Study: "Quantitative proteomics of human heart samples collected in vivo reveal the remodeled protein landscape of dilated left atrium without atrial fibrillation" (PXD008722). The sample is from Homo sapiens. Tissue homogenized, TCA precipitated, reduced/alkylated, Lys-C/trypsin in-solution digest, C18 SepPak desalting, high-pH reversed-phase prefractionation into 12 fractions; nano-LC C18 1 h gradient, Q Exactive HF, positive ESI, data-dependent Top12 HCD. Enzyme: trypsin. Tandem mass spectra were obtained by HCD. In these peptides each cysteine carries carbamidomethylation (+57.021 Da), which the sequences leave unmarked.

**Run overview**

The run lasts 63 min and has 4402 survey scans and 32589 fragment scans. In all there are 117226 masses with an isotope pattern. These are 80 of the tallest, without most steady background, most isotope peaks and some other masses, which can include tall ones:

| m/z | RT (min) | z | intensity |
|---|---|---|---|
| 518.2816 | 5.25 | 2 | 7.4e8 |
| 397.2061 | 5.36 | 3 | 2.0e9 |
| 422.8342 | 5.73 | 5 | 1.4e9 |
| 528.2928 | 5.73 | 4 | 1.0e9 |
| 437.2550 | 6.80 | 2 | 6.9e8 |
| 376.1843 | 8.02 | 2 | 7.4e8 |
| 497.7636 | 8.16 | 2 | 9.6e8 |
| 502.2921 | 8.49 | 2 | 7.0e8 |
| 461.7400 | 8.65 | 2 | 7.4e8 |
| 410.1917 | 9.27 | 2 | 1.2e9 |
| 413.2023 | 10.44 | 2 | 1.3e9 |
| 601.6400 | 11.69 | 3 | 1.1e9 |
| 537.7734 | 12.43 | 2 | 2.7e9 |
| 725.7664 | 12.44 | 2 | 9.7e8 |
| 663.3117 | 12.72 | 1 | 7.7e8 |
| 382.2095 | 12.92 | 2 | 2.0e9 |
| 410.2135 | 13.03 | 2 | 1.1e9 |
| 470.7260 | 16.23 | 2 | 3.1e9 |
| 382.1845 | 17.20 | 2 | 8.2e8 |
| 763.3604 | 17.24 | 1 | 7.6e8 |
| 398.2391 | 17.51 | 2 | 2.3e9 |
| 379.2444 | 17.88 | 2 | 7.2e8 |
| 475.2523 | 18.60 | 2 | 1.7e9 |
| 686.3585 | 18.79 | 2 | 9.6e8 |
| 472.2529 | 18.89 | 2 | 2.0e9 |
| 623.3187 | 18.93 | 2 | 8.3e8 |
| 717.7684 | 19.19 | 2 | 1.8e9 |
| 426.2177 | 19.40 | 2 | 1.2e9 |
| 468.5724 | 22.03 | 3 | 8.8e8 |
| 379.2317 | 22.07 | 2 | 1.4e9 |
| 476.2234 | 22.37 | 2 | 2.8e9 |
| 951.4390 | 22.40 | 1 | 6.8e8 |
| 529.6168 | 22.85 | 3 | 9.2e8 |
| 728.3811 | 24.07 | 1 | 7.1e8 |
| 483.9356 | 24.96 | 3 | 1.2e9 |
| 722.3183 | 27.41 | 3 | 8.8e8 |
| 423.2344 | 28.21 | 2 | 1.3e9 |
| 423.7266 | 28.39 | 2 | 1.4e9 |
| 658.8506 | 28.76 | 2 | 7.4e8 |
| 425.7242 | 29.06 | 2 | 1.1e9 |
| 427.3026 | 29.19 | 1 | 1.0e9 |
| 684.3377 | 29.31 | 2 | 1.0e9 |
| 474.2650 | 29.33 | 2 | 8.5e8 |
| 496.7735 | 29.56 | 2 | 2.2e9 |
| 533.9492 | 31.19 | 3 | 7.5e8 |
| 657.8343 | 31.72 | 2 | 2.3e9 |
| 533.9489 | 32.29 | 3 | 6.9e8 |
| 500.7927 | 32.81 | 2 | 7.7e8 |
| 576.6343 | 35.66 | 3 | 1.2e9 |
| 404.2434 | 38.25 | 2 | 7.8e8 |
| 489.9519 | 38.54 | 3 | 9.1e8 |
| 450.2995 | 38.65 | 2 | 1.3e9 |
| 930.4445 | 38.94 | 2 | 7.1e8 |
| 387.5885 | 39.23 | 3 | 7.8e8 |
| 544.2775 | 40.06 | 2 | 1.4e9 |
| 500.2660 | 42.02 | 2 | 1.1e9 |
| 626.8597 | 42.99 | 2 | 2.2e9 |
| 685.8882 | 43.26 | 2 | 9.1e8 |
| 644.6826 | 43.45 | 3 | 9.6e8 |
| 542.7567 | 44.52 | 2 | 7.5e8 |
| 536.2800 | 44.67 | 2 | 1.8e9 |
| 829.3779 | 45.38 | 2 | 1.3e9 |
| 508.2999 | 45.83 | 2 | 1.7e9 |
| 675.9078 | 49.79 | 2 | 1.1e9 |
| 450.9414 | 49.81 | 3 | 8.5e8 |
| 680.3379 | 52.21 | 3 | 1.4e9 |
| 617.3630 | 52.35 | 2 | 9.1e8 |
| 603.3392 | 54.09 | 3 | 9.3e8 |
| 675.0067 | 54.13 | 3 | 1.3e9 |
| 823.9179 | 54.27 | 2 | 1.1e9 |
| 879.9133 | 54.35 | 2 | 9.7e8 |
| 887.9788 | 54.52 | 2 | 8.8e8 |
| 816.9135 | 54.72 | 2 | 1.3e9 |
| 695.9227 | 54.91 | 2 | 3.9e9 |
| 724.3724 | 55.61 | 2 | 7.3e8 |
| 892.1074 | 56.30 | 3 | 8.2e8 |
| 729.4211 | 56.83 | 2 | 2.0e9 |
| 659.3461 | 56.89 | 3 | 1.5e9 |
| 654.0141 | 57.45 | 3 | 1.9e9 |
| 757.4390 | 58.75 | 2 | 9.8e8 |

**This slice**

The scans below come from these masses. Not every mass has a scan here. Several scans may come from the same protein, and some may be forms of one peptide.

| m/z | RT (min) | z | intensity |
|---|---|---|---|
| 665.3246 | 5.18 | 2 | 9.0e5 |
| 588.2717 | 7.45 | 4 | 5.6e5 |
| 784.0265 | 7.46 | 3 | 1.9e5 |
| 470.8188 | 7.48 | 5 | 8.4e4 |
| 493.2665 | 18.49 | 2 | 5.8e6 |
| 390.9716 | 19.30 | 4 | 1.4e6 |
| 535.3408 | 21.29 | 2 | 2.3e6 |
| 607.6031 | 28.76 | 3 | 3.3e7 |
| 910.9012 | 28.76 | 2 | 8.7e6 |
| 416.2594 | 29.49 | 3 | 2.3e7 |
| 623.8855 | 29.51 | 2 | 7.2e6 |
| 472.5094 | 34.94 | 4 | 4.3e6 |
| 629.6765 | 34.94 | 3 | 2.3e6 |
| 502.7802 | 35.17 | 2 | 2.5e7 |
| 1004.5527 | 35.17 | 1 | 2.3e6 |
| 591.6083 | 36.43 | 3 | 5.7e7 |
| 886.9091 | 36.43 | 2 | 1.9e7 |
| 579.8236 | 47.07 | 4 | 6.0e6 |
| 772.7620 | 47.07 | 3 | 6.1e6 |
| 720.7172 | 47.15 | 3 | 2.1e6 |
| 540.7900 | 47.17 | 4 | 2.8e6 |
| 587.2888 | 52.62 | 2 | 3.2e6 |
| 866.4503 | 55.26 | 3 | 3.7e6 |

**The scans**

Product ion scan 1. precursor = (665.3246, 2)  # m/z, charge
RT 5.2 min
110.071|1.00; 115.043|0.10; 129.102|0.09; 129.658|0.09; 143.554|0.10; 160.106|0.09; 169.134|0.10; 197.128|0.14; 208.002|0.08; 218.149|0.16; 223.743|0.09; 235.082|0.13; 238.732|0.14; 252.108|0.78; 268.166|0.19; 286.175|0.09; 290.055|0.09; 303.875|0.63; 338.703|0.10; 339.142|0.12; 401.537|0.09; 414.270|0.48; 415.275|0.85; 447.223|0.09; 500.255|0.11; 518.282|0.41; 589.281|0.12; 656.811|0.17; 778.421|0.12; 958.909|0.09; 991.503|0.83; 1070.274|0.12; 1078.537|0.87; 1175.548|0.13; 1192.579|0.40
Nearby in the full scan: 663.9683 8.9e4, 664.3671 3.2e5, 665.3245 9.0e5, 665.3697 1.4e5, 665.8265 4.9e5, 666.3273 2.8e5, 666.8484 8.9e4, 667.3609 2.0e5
Peak identities: immonium H 110.071, b2-NH3 235.082, b2 252.108, b3 339.142, y4 500.255, precursor-NH3++ 656.811, y9 991.503, y10 1078.537, y11-NH3 1175.548, y11 1192.579
Potential peptides:
1. HNSPSGHLTHSR (90%)

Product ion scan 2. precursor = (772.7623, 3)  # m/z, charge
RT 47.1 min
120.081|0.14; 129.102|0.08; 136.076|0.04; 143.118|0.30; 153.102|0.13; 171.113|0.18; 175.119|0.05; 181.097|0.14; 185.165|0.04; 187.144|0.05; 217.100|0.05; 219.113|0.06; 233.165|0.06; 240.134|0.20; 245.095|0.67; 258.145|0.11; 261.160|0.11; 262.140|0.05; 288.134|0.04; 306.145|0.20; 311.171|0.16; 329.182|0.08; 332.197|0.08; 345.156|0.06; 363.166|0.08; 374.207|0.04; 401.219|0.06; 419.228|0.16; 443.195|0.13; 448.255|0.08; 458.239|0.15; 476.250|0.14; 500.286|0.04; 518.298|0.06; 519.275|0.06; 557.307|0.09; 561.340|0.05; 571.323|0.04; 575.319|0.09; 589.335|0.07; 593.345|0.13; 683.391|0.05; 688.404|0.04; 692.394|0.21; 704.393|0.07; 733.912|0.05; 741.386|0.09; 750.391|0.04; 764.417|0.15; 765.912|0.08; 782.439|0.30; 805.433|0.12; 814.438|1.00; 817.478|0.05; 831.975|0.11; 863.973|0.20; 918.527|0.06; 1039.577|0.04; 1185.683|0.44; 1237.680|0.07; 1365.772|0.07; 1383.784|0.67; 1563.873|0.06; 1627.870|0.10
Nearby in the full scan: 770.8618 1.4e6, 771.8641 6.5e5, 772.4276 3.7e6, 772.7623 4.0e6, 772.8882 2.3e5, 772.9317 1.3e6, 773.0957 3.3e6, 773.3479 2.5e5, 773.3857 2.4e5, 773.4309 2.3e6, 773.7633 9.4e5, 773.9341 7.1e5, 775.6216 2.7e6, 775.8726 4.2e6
Peak identities: immonium F 120.081, y1-H2O 129.102, a2 143.118, b2-H2O 153.102, b2 171.113, PM(ox)-CO internal 217.100, AF internal 219.113, FL-CO internal 233.165, b3-H2O 240.134, PM(ox) internal 245.095, b3 258.145, FL internal 261.160, y2 262.140, SAF-H2O internal 288.134, SAF internal 306.145, b4-H2O 311.171, b4 329.182, AFL internal 332.197, ISAF internal 419.228, PM(ox)PT internal 443.195, a5 448.255, b5-H2O 458.239, b5 476.250, y4 519.275, a6 561.340, b6-H2O 571.323, b6 589.335, y11++ 593.345, y13-H2O++ 683.391, b7 688.404, y13++ 692.394, y6 704.393, y14-CH4SO++ 733.912, y14++ 765.912, y15-CH4SO++ 782.439, y15-H2O++ 805.433, y15++ 814.438, y7 817.478, y16-CH4SO++ 831.975, y16++ 863.973, y8 918.527, y11 1185.683, y13-H2O 1365.772, y13 1383.784, y15-CH4SO 1563.873, y15 1627.870
Potential peptides:
1. GISAFLVPM(ox)PTPGLTLGKKEDK as its M+1 isotope (98%)

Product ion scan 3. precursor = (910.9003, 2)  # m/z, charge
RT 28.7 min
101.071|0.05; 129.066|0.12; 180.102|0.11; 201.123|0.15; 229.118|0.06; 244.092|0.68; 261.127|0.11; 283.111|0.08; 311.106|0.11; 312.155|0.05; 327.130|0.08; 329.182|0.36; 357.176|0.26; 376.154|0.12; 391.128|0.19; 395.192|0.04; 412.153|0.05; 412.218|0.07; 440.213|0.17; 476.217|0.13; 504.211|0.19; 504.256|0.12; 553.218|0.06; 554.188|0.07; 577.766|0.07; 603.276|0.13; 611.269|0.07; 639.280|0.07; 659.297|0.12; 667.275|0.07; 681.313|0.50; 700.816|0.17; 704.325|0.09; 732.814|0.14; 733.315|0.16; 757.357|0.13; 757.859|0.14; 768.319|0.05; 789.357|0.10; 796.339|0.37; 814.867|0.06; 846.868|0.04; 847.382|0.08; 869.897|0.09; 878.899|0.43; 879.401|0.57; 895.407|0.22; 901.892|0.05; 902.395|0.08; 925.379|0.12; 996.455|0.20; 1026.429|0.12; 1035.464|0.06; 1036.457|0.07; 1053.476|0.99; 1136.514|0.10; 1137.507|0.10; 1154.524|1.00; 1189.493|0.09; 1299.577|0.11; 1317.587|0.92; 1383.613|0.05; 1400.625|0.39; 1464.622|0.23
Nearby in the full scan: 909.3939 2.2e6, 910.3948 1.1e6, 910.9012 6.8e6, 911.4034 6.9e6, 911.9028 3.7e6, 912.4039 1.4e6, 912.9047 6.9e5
Peak identities: a2 101.071, b2 129.066, TV internal 201.123, DI internal 229.118, b3 244.092, IM(ox) internal 261.127, M(ox)Y-CO internal 283.111, M(ox)Y internal 311.106, a4 329.182, b4 357.176, DIM(ox) internal 376.154, M(ox)YT internal 412.153, b5-CH4SO 440.213, a5 476.217, b5 504.211, y3-NH3 504.256, y9++ 577.766, b6-CH4SO 603.276, a6 639.280, y10++ 659.297, b6 667.275, y4 681.313, y11-CH4SO++ 700.816, b7-CH4SO 704.325, y11++ 732.814, y11++ isotope 733.315, y12-CH4SO++ 757.357, y12-CH4SO++ isotope 757.859, b7 768.319, y12++ 789.357, y5 796.339, y13-CH4SO++ 814.867, y13++ 846.868, precursor-CH4SO++ 878.899, precursor-CH4SO++ isotope 879.401, y6 895.407, precursor-H2O++ 901.892, precursor-H2O++ isotope 902.395, y7 996.455, y8-H2O 1035.464, y8-NH3 1036.457, y8 1053.476, y9-H2O 1136.514, y9-NH3 1137.507, y9 1154.524, y10-H2O 1299.577, y10 1317.587, y11-CH4SO 1400.625, y11 1464.622
Potential peptides:
1. GADIM(ox)YTGTVDCW(diox)RK (90%)

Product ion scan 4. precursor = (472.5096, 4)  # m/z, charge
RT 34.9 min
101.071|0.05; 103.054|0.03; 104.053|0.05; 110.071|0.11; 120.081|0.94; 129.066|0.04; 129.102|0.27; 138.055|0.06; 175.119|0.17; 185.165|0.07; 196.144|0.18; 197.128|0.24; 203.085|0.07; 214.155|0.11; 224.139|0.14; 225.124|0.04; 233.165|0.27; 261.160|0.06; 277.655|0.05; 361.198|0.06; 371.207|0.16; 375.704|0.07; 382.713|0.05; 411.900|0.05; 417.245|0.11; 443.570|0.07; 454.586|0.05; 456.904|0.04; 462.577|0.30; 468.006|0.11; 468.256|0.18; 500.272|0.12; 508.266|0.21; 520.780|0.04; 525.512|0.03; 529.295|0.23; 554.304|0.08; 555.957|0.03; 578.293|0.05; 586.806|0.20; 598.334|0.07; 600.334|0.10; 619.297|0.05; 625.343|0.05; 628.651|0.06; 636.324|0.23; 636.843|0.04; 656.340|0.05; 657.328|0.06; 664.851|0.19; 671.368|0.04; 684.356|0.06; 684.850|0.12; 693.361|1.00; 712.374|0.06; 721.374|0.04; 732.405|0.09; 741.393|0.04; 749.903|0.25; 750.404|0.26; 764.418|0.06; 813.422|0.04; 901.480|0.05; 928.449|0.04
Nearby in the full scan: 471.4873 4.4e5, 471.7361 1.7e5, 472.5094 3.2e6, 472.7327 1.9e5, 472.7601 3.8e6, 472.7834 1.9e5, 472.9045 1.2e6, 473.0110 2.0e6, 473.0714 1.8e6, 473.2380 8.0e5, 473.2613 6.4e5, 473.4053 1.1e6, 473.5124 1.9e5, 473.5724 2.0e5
Peak identities: a1 101.071, immonium H 110.071, immonium F 120.081, y1 175.119, a2 214.155, b2-H2O 224.139, b2-NH3 225.124, LF-CO internal 233.165, LF internal 261.160, y2 361.198, b3-H2O 371.207, y5++ 382.713, y10+++ 443.570, y11+++ 462.577, precursor-H2O++++ 468.006, precursor-NH3++++ 468.256, y12+++ 500.272, y3 508.266, y7-NH3++ 520.780, y7++ 529.295, y8-NH3++ 578.293, y8++ 586.806, b6-H2O 598.334, y4-NH3 619.297, y4 636.324, y10-NH3++ 656.340, y10++ 664.851, y11-H2O++ 684.356, y11-NH3++ 684.850, y11++ 693.361, y12-NH3++ 741.393, y12++ 749.903, y12++ isotope 750.404, y5 764.418, y6 901.480
Potential peptides:
1. QLFLGGVDRHKQFWR (99%)

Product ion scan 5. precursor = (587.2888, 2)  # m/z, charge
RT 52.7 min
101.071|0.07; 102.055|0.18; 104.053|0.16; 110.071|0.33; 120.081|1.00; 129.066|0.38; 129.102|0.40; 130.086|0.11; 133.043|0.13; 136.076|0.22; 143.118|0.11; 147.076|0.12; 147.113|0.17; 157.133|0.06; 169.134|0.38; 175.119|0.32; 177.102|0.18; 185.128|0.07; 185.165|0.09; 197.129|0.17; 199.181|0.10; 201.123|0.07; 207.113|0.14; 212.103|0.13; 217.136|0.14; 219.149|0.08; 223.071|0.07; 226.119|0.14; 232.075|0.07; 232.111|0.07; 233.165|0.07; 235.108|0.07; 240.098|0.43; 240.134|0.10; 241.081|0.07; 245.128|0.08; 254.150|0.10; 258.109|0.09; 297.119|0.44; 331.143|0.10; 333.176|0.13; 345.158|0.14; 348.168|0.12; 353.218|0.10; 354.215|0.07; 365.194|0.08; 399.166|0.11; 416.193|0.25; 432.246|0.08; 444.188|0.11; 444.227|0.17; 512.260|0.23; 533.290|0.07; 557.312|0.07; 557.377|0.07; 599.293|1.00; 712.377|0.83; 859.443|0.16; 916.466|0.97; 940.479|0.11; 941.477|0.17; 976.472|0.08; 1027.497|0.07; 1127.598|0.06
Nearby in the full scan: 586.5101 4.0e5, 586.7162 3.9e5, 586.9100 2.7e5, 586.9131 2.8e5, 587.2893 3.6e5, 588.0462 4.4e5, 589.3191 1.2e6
Peak identities: immonium Q 101.071, a1 102.055, immonium F 120.081, y1 175.119, LS internal 201.123, SF-CO internal 207.113, SF internal 235.108, b2-H2O 240.098, b2-NH3 241.081, b2 258.109, b3-H2O 297.119, y2-NH3 348.168, y2 365.194, b4-H2O 444.188, y3 512.260, y4 599.293, y5 712.377, y6 859.443, y7 916.466, y8-NH3 1027.497
Potential peptides:
1. EQGFLSFW(kyn)R (90%)

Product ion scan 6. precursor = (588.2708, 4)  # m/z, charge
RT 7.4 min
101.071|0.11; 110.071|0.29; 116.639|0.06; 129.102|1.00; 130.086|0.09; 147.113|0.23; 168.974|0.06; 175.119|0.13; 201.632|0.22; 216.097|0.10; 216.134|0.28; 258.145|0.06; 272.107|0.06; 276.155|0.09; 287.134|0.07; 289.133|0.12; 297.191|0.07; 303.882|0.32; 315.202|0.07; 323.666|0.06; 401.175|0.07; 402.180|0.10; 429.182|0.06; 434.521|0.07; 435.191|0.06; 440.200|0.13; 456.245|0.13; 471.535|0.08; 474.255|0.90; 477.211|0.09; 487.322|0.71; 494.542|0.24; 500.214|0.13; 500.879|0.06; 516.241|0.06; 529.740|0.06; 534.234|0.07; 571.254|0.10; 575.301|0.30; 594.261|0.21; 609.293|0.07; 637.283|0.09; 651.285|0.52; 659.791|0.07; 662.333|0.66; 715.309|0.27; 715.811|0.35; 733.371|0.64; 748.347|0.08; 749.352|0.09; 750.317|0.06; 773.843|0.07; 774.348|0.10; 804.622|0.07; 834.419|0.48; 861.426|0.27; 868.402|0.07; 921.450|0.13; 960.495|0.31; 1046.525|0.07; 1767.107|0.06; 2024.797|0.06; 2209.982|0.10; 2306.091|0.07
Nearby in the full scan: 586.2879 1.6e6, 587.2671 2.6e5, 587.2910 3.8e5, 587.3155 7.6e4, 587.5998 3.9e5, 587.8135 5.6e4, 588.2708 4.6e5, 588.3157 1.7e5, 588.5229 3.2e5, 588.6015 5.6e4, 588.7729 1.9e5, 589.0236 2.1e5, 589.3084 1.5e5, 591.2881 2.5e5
Peak identities: immonium Q 101.071, immonium H 110.071, y1-H2O 129.102, y1-NH3 130.086, y1 147.113, QS internal 216.097, y2-H2O 258.145, b2-NH3 272.107, y2 276.155, b2 289.133, b10+++ 434.521, y4-H2O 456.245, y4 474.255, b11+++ 477.211, y18++++ 516.241, b8++ 529.740, y5 575.301, b9++ 594.261, a5 609.293, b5 637.283, b10++ 651.285, y6 662.333, b11++ 715.309, b11++ isotope 715.811, y7 733.371, b12-NH3++ 750.317, b6 774.348, y8 834.419, y9 921.450
Potential peptides:
1. KCPNHHHFENQSTASTPTEK (99%)

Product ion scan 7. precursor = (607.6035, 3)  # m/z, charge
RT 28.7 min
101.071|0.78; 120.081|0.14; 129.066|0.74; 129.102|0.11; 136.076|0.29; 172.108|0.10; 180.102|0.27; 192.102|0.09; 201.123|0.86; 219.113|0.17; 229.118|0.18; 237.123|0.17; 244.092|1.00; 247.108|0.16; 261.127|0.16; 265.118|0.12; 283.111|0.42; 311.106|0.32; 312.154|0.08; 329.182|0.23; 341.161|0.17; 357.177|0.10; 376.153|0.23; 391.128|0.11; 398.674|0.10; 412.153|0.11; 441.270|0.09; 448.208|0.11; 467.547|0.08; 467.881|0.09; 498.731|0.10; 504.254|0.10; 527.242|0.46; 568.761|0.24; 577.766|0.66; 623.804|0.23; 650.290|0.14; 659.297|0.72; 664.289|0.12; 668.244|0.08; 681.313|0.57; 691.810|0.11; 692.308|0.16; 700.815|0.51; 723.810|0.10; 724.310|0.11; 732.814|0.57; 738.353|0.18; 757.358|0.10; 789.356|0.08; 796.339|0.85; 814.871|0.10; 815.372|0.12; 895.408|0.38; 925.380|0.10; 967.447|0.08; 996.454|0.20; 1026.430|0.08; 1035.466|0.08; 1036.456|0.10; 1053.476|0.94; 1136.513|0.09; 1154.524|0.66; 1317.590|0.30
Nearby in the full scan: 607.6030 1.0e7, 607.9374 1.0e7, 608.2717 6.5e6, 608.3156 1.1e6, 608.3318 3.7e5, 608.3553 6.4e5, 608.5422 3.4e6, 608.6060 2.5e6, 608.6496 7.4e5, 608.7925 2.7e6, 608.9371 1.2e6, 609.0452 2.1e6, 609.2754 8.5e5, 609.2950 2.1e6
Same neutral mass as scan 3, at another charge and at about the same time. Recurring here: scan 3's y7, y8, y9, y9++, y10, y10++, y11++ and y12++.
Peak identities: a2 101.071, b2 129.066, y1-H2O 129.102, immonium Y 136.076, TV internal 201.123, DI internal 229.118, YT-CO internal 237.123, b3 244.092, YT-H2O internal 247.108, IM(ox) internal 261.127, YT internal 265.118, M(ox)Y-CO internal 283.111, M(ox)Y internal 311.106, a4 329.182, y4++ 341.161, b4 357.177, DIM(ox) internal 376.153, y5++ 398.674, M(ox)YT internal 412.153, y6++ 448.208, y7++ 498.731, y3-NH3 504.254, y8++ 527.242, y9-H2O++ 568.761, y9++ 577.766, y10-H2O++ 650.290, y10++ 659.297, y4-NH3 664.289, y4 681.313, y11-CH4SO++ 700.815, y11-H2O++ 723.810, y11-H2O++ isotope 724.310, y11++ 732.814, y12-CH4SO++ 757.358, y12++ 789.356, y5 796.339, y6 895.408, y7 996.454, y8-H2O 1035.466, y8-NH3 1036.456, y8 1053.476, y9-H2O 1136.513, y9 1154.524, y10 1317.590
Potential peptides:
1. GADIM(ox)YTGTVDCW(diox)RK (90%)

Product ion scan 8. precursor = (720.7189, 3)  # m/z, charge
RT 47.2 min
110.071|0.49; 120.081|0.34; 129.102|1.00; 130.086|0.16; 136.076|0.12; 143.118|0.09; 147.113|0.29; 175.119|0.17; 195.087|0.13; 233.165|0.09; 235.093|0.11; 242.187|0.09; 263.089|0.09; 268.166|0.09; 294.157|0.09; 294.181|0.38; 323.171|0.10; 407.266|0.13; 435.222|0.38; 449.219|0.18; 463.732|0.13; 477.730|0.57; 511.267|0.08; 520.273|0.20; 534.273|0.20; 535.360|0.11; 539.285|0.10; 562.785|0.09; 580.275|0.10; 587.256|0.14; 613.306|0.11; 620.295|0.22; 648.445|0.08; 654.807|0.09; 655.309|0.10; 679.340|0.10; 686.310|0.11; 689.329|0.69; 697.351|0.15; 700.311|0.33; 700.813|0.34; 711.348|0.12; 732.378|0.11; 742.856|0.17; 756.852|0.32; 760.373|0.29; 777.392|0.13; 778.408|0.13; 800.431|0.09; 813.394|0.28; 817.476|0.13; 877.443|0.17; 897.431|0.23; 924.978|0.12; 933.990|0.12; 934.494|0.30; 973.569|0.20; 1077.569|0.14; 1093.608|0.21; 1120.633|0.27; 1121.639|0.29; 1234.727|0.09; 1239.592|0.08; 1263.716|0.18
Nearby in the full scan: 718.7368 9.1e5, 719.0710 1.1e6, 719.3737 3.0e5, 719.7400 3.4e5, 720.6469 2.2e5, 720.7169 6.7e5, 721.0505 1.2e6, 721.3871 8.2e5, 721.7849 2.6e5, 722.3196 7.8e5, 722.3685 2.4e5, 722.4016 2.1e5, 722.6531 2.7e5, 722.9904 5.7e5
Peak identities: immonium H 110.071, immonium F 120.081, y1-H2O 129.102, y1-NH3 130.086, y1 147.113, HG internal 195.087, IK internal 242.187, y2 294.181, y3 407.266, b8++ 449.219, b9++ 477.730, b10++ 534.273, y4 535.360, b11++ 562.785, b6 613.306, b12++ 620.295, y5 648.445, b13++ 700.311, b13++ isotope 700.813, a7 732.378, b14++ 756.852, b7 760.373, b15++ 813.394, b16++ 877.443, b8 897.431, b17-H2O++ 924.978, b17++ 933.990, y9 1093.608, b12 1239.592, y11 1263.716
Potential peptides:
1. GAAQREFHGLGDCIIKIFK (99%)

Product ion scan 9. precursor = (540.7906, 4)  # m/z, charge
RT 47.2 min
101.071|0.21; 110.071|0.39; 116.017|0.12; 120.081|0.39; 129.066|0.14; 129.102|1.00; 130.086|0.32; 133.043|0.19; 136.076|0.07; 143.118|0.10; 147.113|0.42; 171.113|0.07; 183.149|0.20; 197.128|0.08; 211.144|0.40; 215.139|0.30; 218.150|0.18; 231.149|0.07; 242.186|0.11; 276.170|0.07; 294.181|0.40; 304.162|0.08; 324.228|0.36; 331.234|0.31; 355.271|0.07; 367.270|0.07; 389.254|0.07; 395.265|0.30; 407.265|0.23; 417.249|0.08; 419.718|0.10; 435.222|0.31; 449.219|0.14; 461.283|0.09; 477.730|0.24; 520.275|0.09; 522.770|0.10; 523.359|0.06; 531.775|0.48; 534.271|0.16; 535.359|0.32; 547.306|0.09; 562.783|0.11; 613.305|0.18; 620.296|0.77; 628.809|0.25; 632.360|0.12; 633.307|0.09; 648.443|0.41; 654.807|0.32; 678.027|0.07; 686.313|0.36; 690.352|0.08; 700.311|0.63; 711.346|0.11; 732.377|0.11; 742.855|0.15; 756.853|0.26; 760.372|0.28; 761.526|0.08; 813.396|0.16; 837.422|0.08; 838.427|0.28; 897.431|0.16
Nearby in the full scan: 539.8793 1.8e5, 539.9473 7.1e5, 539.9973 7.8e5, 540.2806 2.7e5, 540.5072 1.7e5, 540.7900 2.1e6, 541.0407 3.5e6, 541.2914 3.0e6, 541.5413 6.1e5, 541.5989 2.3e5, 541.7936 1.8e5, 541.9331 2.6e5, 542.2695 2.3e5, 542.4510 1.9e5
Same neutral mass as scan 8, in a different charge state and at about the same time. The peaks in common include scan 8's b13++, b14++, b15++, y1, y2, y3, y4 and y5.
Peak identities: a2 101.071, immonium H 110.071, immonium F 120.081, b2 129.066, y1-H2O 129.102, y1-NH3 130.086, immonium C(cam) 133.043, GL-CO internal 143.118, y1 147.113, GL internal 171.113, IK internal 242.186, y2-H2O 276.170, y2 294.181, IIK internal 355.271, y3-H2O 389.254, y3 407.265, b8++ 449.219, y7++ 461.283, b9++ 477.730, b10++ 534.271, y4 535.359, y9++ 547.306, b11++ 562.783, b6 613.305, b12++ 620.296, y11++ 632.360, y5 648.443, y17+++ 678.027, b13++ 700.311, a7 732.377, b14++ 756.853, b7 760.372, y6 761.526, b15++ 813.396, b8 897.431
Potential peptides:
1. GAAQREFHGLGDCIIKIFK (99%)

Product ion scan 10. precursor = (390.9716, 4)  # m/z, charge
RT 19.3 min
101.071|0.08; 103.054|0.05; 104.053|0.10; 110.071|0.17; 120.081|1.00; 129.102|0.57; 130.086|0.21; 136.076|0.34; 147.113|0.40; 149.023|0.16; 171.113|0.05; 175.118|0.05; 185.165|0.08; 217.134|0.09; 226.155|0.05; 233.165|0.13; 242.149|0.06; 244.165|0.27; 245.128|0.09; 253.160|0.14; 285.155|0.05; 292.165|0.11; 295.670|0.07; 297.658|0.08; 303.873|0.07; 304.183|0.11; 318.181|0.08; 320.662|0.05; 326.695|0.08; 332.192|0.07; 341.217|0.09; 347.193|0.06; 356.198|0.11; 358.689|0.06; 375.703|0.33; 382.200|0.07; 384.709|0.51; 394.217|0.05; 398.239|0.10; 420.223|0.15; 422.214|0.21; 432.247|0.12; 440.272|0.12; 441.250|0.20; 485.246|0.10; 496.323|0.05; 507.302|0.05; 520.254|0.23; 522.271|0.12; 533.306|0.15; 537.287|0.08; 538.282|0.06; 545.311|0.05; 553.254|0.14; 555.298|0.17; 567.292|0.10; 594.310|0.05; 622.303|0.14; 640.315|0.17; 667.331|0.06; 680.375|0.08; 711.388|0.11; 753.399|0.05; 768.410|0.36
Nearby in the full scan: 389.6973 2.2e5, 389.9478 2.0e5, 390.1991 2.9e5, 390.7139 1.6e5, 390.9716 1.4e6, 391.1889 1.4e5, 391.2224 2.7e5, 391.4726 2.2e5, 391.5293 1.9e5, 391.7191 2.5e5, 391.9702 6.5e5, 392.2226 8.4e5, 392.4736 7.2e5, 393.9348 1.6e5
Peak identities: immonium Q 101.071, immonium H 110.071, immonium F 120.081, y1-H2O 129.102, y1-NH3 130.086, immonium Y 136.076, y1 147.113, LG internal 171.113, QL internal 242.149, b2 292.165, y11++++ 318.181, y6-H2O++ 347.193, y6++ 356.198, y7-H2O++ 375.703, y7++ 384.709, b3 420.223, y8-H2O++ 432.247, y3 440.272, y8++ 441.250, b4 533.306, y4-H2O 537.287, y4 555.298, b5 680.375, y6 711.388, y7 768.410
Potential peptides:
1. YKQLFLGGVDRHK (99%)

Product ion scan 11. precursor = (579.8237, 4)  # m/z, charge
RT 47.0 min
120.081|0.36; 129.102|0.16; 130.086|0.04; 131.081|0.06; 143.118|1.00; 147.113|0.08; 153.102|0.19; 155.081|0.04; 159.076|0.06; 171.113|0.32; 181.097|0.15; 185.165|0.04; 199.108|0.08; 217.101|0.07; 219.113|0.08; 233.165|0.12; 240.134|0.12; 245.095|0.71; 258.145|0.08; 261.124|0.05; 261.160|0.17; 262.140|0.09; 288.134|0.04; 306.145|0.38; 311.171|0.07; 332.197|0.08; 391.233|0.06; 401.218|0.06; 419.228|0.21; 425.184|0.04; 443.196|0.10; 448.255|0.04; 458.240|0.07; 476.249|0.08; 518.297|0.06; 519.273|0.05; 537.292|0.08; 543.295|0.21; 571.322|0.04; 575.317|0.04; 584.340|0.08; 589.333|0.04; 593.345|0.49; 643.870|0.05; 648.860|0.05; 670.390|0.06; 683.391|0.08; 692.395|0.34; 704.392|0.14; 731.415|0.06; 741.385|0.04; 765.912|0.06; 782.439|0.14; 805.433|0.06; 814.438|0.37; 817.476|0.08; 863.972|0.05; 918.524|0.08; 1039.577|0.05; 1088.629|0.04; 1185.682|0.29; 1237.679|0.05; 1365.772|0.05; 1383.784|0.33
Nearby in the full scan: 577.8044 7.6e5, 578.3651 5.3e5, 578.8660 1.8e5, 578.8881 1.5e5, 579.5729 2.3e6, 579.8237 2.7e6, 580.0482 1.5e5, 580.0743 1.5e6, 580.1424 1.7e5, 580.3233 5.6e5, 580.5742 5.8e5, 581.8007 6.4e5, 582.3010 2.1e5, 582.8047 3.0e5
Peak identities: immonium F 120.081, y1-H2O 129.102, y1-NH3 130.086, SA-CO internal 131.081, a2 143.118, y1 147.113, b2-H2O 153.102, PG internal 155.081, SA internal 159.076, b2 171.113, PT-H2O internal 181.097, PT internal 199.108, PM(ox)-CO internal 217.101, AF internal 219.113, FL-CO internal 233.165, b3-H2O 240.134, PM(ox) internal 245.095, b3 258.145, FL internal 261.160, y2 262.140, SAF-H2O internal 288.134, SAF internal 306.145, b4-H2O 311.171, AFL internal 332.197, ISAF internal 419.228, PM(ox)PT internal 443.196, a5 448.255, b5-H2O 458.240, b5 476.249, y4 519.273, y15+++ 543.295, b6-H2O 571.322, precursor-NH3++++ 575.317, y11-H2O++ 584.340, b6 589.333, y11++ 593.345, y12++ 643.870, b7-H2O 670.390, y13-H2O++ 683.391, y13++ 692.395, y6 704.392, y14++ 765.912, y15-CH4SO++ 782.439, y15-H2O++ 805.433, y15++ 814.438, y7 817.476, y16++ 863.972, y8 918.524, y10 1088.629, y11 1185.682, y13-H2O 1365.772, y13 1383.784
Potential peptides:
1. GISAFLVPM(ox)PTPGLTLGKKEDK as its M+1 isotope (98%)

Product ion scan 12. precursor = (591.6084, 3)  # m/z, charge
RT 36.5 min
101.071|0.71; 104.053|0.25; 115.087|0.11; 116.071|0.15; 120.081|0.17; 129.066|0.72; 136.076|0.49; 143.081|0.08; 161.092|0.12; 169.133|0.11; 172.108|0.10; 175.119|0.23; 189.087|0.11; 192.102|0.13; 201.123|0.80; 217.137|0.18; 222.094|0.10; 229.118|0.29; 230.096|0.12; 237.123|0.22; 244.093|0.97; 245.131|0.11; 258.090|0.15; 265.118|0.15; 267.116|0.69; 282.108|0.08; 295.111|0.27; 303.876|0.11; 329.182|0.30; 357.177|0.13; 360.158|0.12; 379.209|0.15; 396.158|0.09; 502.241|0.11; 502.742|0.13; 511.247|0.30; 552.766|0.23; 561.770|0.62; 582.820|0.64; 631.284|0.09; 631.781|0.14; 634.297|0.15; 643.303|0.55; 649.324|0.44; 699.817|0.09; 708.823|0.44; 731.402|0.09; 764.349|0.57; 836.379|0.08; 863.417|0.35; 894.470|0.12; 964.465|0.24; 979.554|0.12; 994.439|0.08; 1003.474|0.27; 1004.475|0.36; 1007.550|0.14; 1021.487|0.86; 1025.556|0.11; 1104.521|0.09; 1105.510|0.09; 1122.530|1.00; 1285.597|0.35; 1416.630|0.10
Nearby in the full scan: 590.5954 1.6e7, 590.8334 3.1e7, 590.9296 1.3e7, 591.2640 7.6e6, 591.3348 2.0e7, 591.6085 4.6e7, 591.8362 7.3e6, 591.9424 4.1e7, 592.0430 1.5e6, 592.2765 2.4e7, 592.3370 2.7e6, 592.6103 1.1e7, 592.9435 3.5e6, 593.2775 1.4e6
Compared with scan 3, this peptide measures about 47.98 Da lighter. Shared peaks include that scan's b2, b3 and b4. Moved by the same mass, divided by the ion's charge: that scan's y11 to 1416.630, y11++ to 708.823.
Peak identities: a2 101.071, immonium M 104.053, b2 129.066, immonium Y 136.076, TV internal 201.123, IM-CO internal 217.137, DI internal 229.118, YT-CO internal 237.123, b3 244.093, IM internal 245.131, YT internal 265.118, MY-CO internal 267.116, MY internal 295.111, a4 329.182, b4 357.177, DIM internal 360.158, MYT internal 396.158, y8-H2O++ 502.241, y8-H2O++ isotope 502.742, y8++ 511.247, y9-H2O++ 552.766, y9++ 561.770, y10-H2O++ 634.297, y10++ 643.303, y4 649.324, y11-H2O++ 699.817, y11++ 708.823, y5 764.349, y6 863.417, y7 964.465, y8-H2O 1003.474, y8 1021.487, y9-H2O 1104.521, y9-NH3 1105.510, y9 1122.530, y10 1285.597, y11 1416.630
Potential peptides:
1. GADIMYTGTVDCWRK (99%)

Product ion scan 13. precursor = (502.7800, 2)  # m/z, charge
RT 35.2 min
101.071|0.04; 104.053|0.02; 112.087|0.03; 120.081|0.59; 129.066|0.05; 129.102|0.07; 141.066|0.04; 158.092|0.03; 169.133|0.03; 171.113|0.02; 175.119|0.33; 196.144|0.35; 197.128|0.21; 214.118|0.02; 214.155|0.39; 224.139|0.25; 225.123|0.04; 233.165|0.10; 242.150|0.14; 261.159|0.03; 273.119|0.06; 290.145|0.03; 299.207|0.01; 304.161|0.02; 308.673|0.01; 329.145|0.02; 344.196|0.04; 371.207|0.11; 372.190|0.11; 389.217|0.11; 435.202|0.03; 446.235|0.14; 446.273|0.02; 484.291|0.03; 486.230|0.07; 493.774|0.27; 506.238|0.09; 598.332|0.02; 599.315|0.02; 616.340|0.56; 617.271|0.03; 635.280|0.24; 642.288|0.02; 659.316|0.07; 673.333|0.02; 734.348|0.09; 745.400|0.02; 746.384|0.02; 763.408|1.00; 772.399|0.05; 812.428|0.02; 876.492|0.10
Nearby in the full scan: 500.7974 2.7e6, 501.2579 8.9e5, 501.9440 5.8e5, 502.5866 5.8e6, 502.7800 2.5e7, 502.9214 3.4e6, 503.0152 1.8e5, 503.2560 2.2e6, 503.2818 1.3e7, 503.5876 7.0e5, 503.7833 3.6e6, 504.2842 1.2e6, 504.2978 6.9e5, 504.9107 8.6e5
Peak identities: a1 101.071, immonium R-NH3 112.087, immonium F 120.081, y1-NH3 158.092, LG internal 171.113, y1 175.119, GGV internal 214.118, a2 214.155, b2-H2O 224.139, b2-NH3 225.123, LF-CO internal 233.165, b2 242.150, LF internal 261.159, y2-NH3 273.119, y2 290.145, y6++ 308.673, GGVD internal 329.145, b3-H2O 371.207, b3-NH3 372.190, b3 389.217, y4 446.235, b4-H2O 484.291, y5-NH3 486.230, precursor-H2O++ 493.774, b6-H2O 598.332, b6-NH3 599.315, b6 616.340, y7-H2O 745.400, y7-NH3 746.384, y7 763.408, b8-H2O 812.428, y8 876.492
Potential peptides:
1. QLFLGGVDR (99%)
Likely interfering peptide: VKEGMNIVEAMER (3+), giving y2 304.161, y3 435.202, y4 506.238, y5 635.280, b6 659.316, y6 734.348, b7 772.399

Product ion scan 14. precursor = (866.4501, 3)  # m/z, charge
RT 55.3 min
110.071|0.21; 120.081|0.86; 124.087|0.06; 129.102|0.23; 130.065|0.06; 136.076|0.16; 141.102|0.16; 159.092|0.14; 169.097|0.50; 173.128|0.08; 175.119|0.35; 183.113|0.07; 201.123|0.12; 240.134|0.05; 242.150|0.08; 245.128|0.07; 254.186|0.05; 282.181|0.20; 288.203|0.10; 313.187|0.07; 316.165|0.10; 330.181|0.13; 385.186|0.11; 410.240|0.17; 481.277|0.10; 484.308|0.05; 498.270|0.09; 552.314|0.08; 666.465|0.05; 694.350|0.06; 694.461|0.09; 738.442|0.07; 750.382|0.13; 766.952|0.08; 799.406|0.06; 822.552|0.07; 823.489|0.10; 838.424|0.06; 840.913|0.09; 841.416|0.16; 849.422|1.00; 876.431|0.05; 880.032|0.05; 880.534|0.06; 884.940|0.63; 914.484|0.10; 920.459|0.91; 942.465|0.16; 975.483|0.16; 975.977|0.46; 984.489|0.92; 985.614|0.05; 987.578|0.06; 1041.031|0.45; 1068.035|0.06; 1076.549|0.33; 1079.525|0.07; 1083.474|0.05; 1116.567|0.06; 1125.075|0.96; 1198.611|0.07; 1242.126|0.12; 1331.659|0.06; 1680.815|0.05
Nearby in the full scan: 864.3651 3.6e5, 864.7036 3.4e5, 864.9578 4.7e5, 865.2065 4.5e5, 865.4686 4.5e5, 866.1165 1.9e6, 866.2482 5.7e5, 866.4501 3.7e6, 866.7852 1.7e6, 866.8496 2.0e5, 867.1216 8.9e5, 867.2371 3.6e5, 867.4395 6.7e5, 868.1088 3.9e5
Peak identities: immonium F 120.081, PA-CO internal 141.102, PA internal 169.097, a2 173.128, y1 175.119, b2-H2O 183.113, b2 201.123, AAP internal 240.134, IQ internal 242.150, FP internal 245.128, PAI internal 282.181, AIQ internal 313.187, FPA internal 316.165, b3-H2O 330.181, PAIQ internal 410.240, PAIQA internal 481.277, b5-H2O 498.270, PAIQAA internal 552.314, y20+++ 750.382, y21+++ 799.406, y14-NH3++ 840.913, y14-NH3++ isotope 841.416, y14++ 849.422, y15-NH3++ 876.431, y15++ 884.940, y7-NH3 914.484, y16++ 920.459, y17-H2O++ 975.483, y17-NH3++ 975.977, y17++ 984.489, y18++ 1041.031, y19-NH3++ 1068.035, y19++ 1076.549, y20-NH3++ 1116.567, y20++ 1125.075, y21++ 1198.611, y22++ 1242.126, y14-NH3 1680.815
Potential peptides:
1. ISFPAIQAAPSFSNSFPQIFRDR as its M+1 isotope (90%)

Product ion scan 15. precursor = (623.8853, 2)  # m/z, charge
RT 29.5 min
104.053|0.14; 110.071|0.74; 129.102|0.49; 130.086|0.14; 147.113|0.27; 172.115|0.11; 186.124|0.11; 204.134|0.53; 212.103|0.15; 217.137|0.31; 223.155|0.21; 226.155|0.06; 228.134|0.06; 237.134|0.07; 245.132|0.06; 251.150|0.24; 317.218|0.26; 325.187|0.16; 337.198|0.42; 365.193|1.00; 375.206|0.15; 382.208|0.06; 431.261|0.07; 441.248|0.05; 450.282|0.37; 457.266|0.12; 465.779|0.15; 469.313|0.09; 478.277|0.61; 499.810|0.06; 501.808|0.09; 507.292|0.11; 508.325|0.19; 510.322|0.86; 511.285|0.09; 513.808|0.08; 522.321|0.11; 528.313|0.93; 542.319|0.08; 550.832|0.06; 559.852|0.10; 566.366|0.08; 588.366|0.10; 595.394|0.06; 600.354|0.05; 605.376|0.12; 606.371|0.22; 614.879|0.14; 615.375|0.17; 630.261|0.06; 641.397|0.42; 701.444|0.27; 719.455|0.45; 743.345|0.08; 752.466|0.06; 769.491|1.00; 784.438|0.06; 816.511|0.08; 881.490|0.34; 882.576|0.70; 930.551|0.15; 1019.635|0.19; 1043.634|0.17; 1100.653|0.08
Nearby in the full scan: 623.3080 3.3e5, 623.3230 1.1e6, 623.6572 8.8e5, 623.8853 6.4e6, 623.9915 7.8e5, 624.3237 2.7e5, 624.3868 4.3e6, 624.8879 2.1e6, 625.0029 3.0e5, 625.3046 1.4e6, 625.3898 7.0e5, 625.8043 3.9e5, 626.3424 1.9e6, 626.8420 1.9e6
Peak identities: immonium H 110.071, y1-H2O 129.102, y1-NH3 130.086, y1 147.113, y2-H2O 186.124, y2 204.134, PN internal 212.103, HI-CO internal 223.155, b3 228.134, VH internal 237.134, HI internal 251.150, y3 317.218, LPN internal 325.187, a4 337.198, b4 365.193, PNLG internal 382.208, y4 431.261, a5 450.282, b9-NH3++ 457.266, b9++ 465.779, b5 478.277, y9-NH3++ 501.808, y9++ 510.322, y5-NH3 511.285, b10-NH3++ 513.808, b10++ 522.321, y5 528.313, b11-NH3++ 542.319, b11++ 550.832, y10++ 559.852, y11++ 588.366, b6 606.371, precursor-H2O++ 614.879, precursor-NH3++ 615.375, y6 641.397, b7-H2O 701.444, b7 719.455, y7-NH3 752.466, y7 769.491, b8 816.511, y8 882.576, b9 930.551, y9 1019.635, b10 1043.634, b11 1100.653
Potential peptides:
1. AGVHIKLPNLGK (99%)
Likely interfering peptide: MLNTNYHLPPSPKPMK (3+), giving b2 245.132, y3 375.206, y5 600.354, y7 784.438, y8 881.490

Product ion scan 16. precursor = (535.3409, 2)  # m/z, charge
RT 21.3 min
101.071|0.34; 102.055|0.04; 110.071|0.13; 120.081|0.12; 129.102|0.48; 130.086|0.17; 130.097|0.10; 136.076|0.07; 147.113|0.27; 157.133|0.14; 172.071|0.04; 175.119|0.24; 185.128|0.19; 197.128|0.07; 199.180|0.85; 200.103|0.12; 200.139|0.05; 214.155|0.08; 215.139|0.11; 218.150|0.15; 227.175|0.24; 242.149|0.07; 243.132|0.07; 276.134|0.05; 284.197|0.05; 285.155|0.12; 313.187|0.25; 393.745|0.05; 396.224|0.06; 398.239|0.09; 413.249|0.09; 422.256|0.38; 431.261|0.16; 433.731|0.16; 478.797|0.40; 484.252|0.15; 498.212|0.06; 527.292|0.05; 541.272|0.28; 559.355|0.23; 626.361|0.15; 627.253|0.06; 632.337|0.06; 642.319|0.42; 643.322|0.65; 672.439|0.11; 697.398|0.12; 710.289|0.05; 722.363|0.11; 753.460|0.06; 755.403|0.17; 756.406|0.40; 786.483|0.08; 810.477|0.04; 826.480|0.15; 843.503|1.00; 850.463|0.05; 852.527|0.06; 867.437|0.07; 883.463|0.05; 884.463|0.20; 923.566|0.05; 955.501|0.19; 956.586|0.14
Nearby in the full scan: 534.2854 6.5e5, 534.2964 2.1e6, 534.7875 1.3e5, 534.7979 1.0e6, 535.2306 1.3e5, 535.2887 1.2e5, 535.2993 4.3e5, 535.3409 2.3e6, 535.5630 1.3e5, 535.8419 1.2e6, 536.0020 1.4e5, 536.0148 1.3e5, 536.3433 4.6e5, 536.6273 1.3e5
Peak identities: y1-H2O 129.102, y1-NH3 130.086, y1 147.113, GN internal 172.071, a2 199.180, y2-H2O 200.139, y2 218.150, b2 227.175, b3 284.197, LGN internal 285.155, y7++ 393.745, b4 398.239, y4-H2O 413.249, y8++ 422.256, y4 431.261, y9++ 478.797, y5 559.355, y6 672.439, b7 753.460, y7 786.483, y8-NH3 826.480, y8 843.503, b8 852.527, b9 923.566, y9 956.586
Potential peptides:
1. LLGNIKNVAK (99%)
Likely interfering peptide: IAQITGPPDR (2+), giving y1 175.119, b2 185.128, b3 313.187, y4 484.252, y5 541.272, y6 642.319, y7 755.403, y8 883.463

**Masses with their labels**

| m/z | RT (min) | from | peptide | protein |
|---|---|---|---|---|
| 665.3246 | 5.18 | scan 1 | HNSPSGHLTHSR | TEX2 |
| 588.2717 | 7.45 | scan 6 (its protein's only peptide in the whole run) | KCPNHHHFENQSTASTPTEK | AKAP6 (rests on one peptide) |
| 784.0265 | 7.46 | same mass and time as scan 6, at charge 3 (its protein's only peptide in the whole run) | KCPNHHHFENQSTASTPTEK | AKAP6 (rests on one peptide) |
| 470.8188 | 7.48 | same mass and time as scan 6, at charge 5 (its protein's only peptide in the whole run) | KCPNHHHFENQSTASTPTEK | AKAP6 (rests on one peptide) |
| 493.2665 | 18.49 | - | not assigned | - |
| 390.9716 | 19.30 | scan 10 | YKQLFLGGVDRHK | SLC25A4 |
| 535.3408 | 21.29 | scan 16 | LLGNIKNVAK | FKBP3 |
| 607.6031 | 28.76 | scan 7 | GADIM(ox)YTGTVDCW(diox)RK | SLC25A4 (or a close relative) |
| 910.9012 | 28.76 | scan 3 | GADIM(ox)YTGTVDCW(diox)RK | SLC25A4 (or a close relative) |
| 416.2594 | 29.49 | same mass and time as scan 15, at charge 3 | AGVHIKLPNLGK | CKB |
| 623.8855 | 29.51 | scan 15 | AGVHIKLPNLGK | CKB |
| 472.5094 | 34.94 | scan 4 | QLFLGGVDRHKQFWR | SLC25A4 |
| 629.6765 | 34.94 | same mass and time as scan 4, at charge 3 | QLFLGGVDRHKQFWR | SLC25A4 |
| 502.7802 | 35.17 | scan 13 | QLFLGGVDR | SLC25A4 |
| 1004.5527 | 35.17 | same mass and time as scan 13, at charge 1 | QLFLGGVDR | SLC25A4 |
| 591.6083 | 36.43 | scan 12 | GADIMYTGTVDCWRK | SLC25A4 (or a close relative) |
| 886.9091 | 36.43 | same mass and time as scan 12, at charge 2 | GADIMYTGTVDCWRK | SLC25A4 (or a close relative) |
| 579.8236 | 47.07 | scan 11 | GISAFLVPM(ox)PTPGLTLGKKEDK as its M+1 isotope | ACADS |
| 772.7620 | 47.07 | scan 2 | GISAFLVPM(ox)PTPGLTLGKKEDK as its M+1 isotope | ACADS |
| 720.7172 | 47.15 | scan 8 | GAAQREFHGLGDCIIKIFK | SLC25A4 |
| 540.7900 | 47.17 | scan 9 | GAAQREFHGLGDCIIKIFK | SLC25A4 |
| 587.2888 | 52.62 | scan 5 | EQGFLSFW(kyn)R | SLC25A4 |
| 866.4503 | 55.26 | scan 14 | ISFPAIQAAPSFSNSFPQIFRDR as its M+1 isotope | WARS1 |

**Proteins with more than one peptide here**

- Scans 3, 4, 5, 7, 8, 9, 10, 12 and 13: 6 peptides of ADP/ATP translocase 1 (SLC25A4, P12235). These scans cover residues 64-72, 95-111, 148-166 and 246-260 of its 298 residues. 1 of the peptides could also come from a close relative.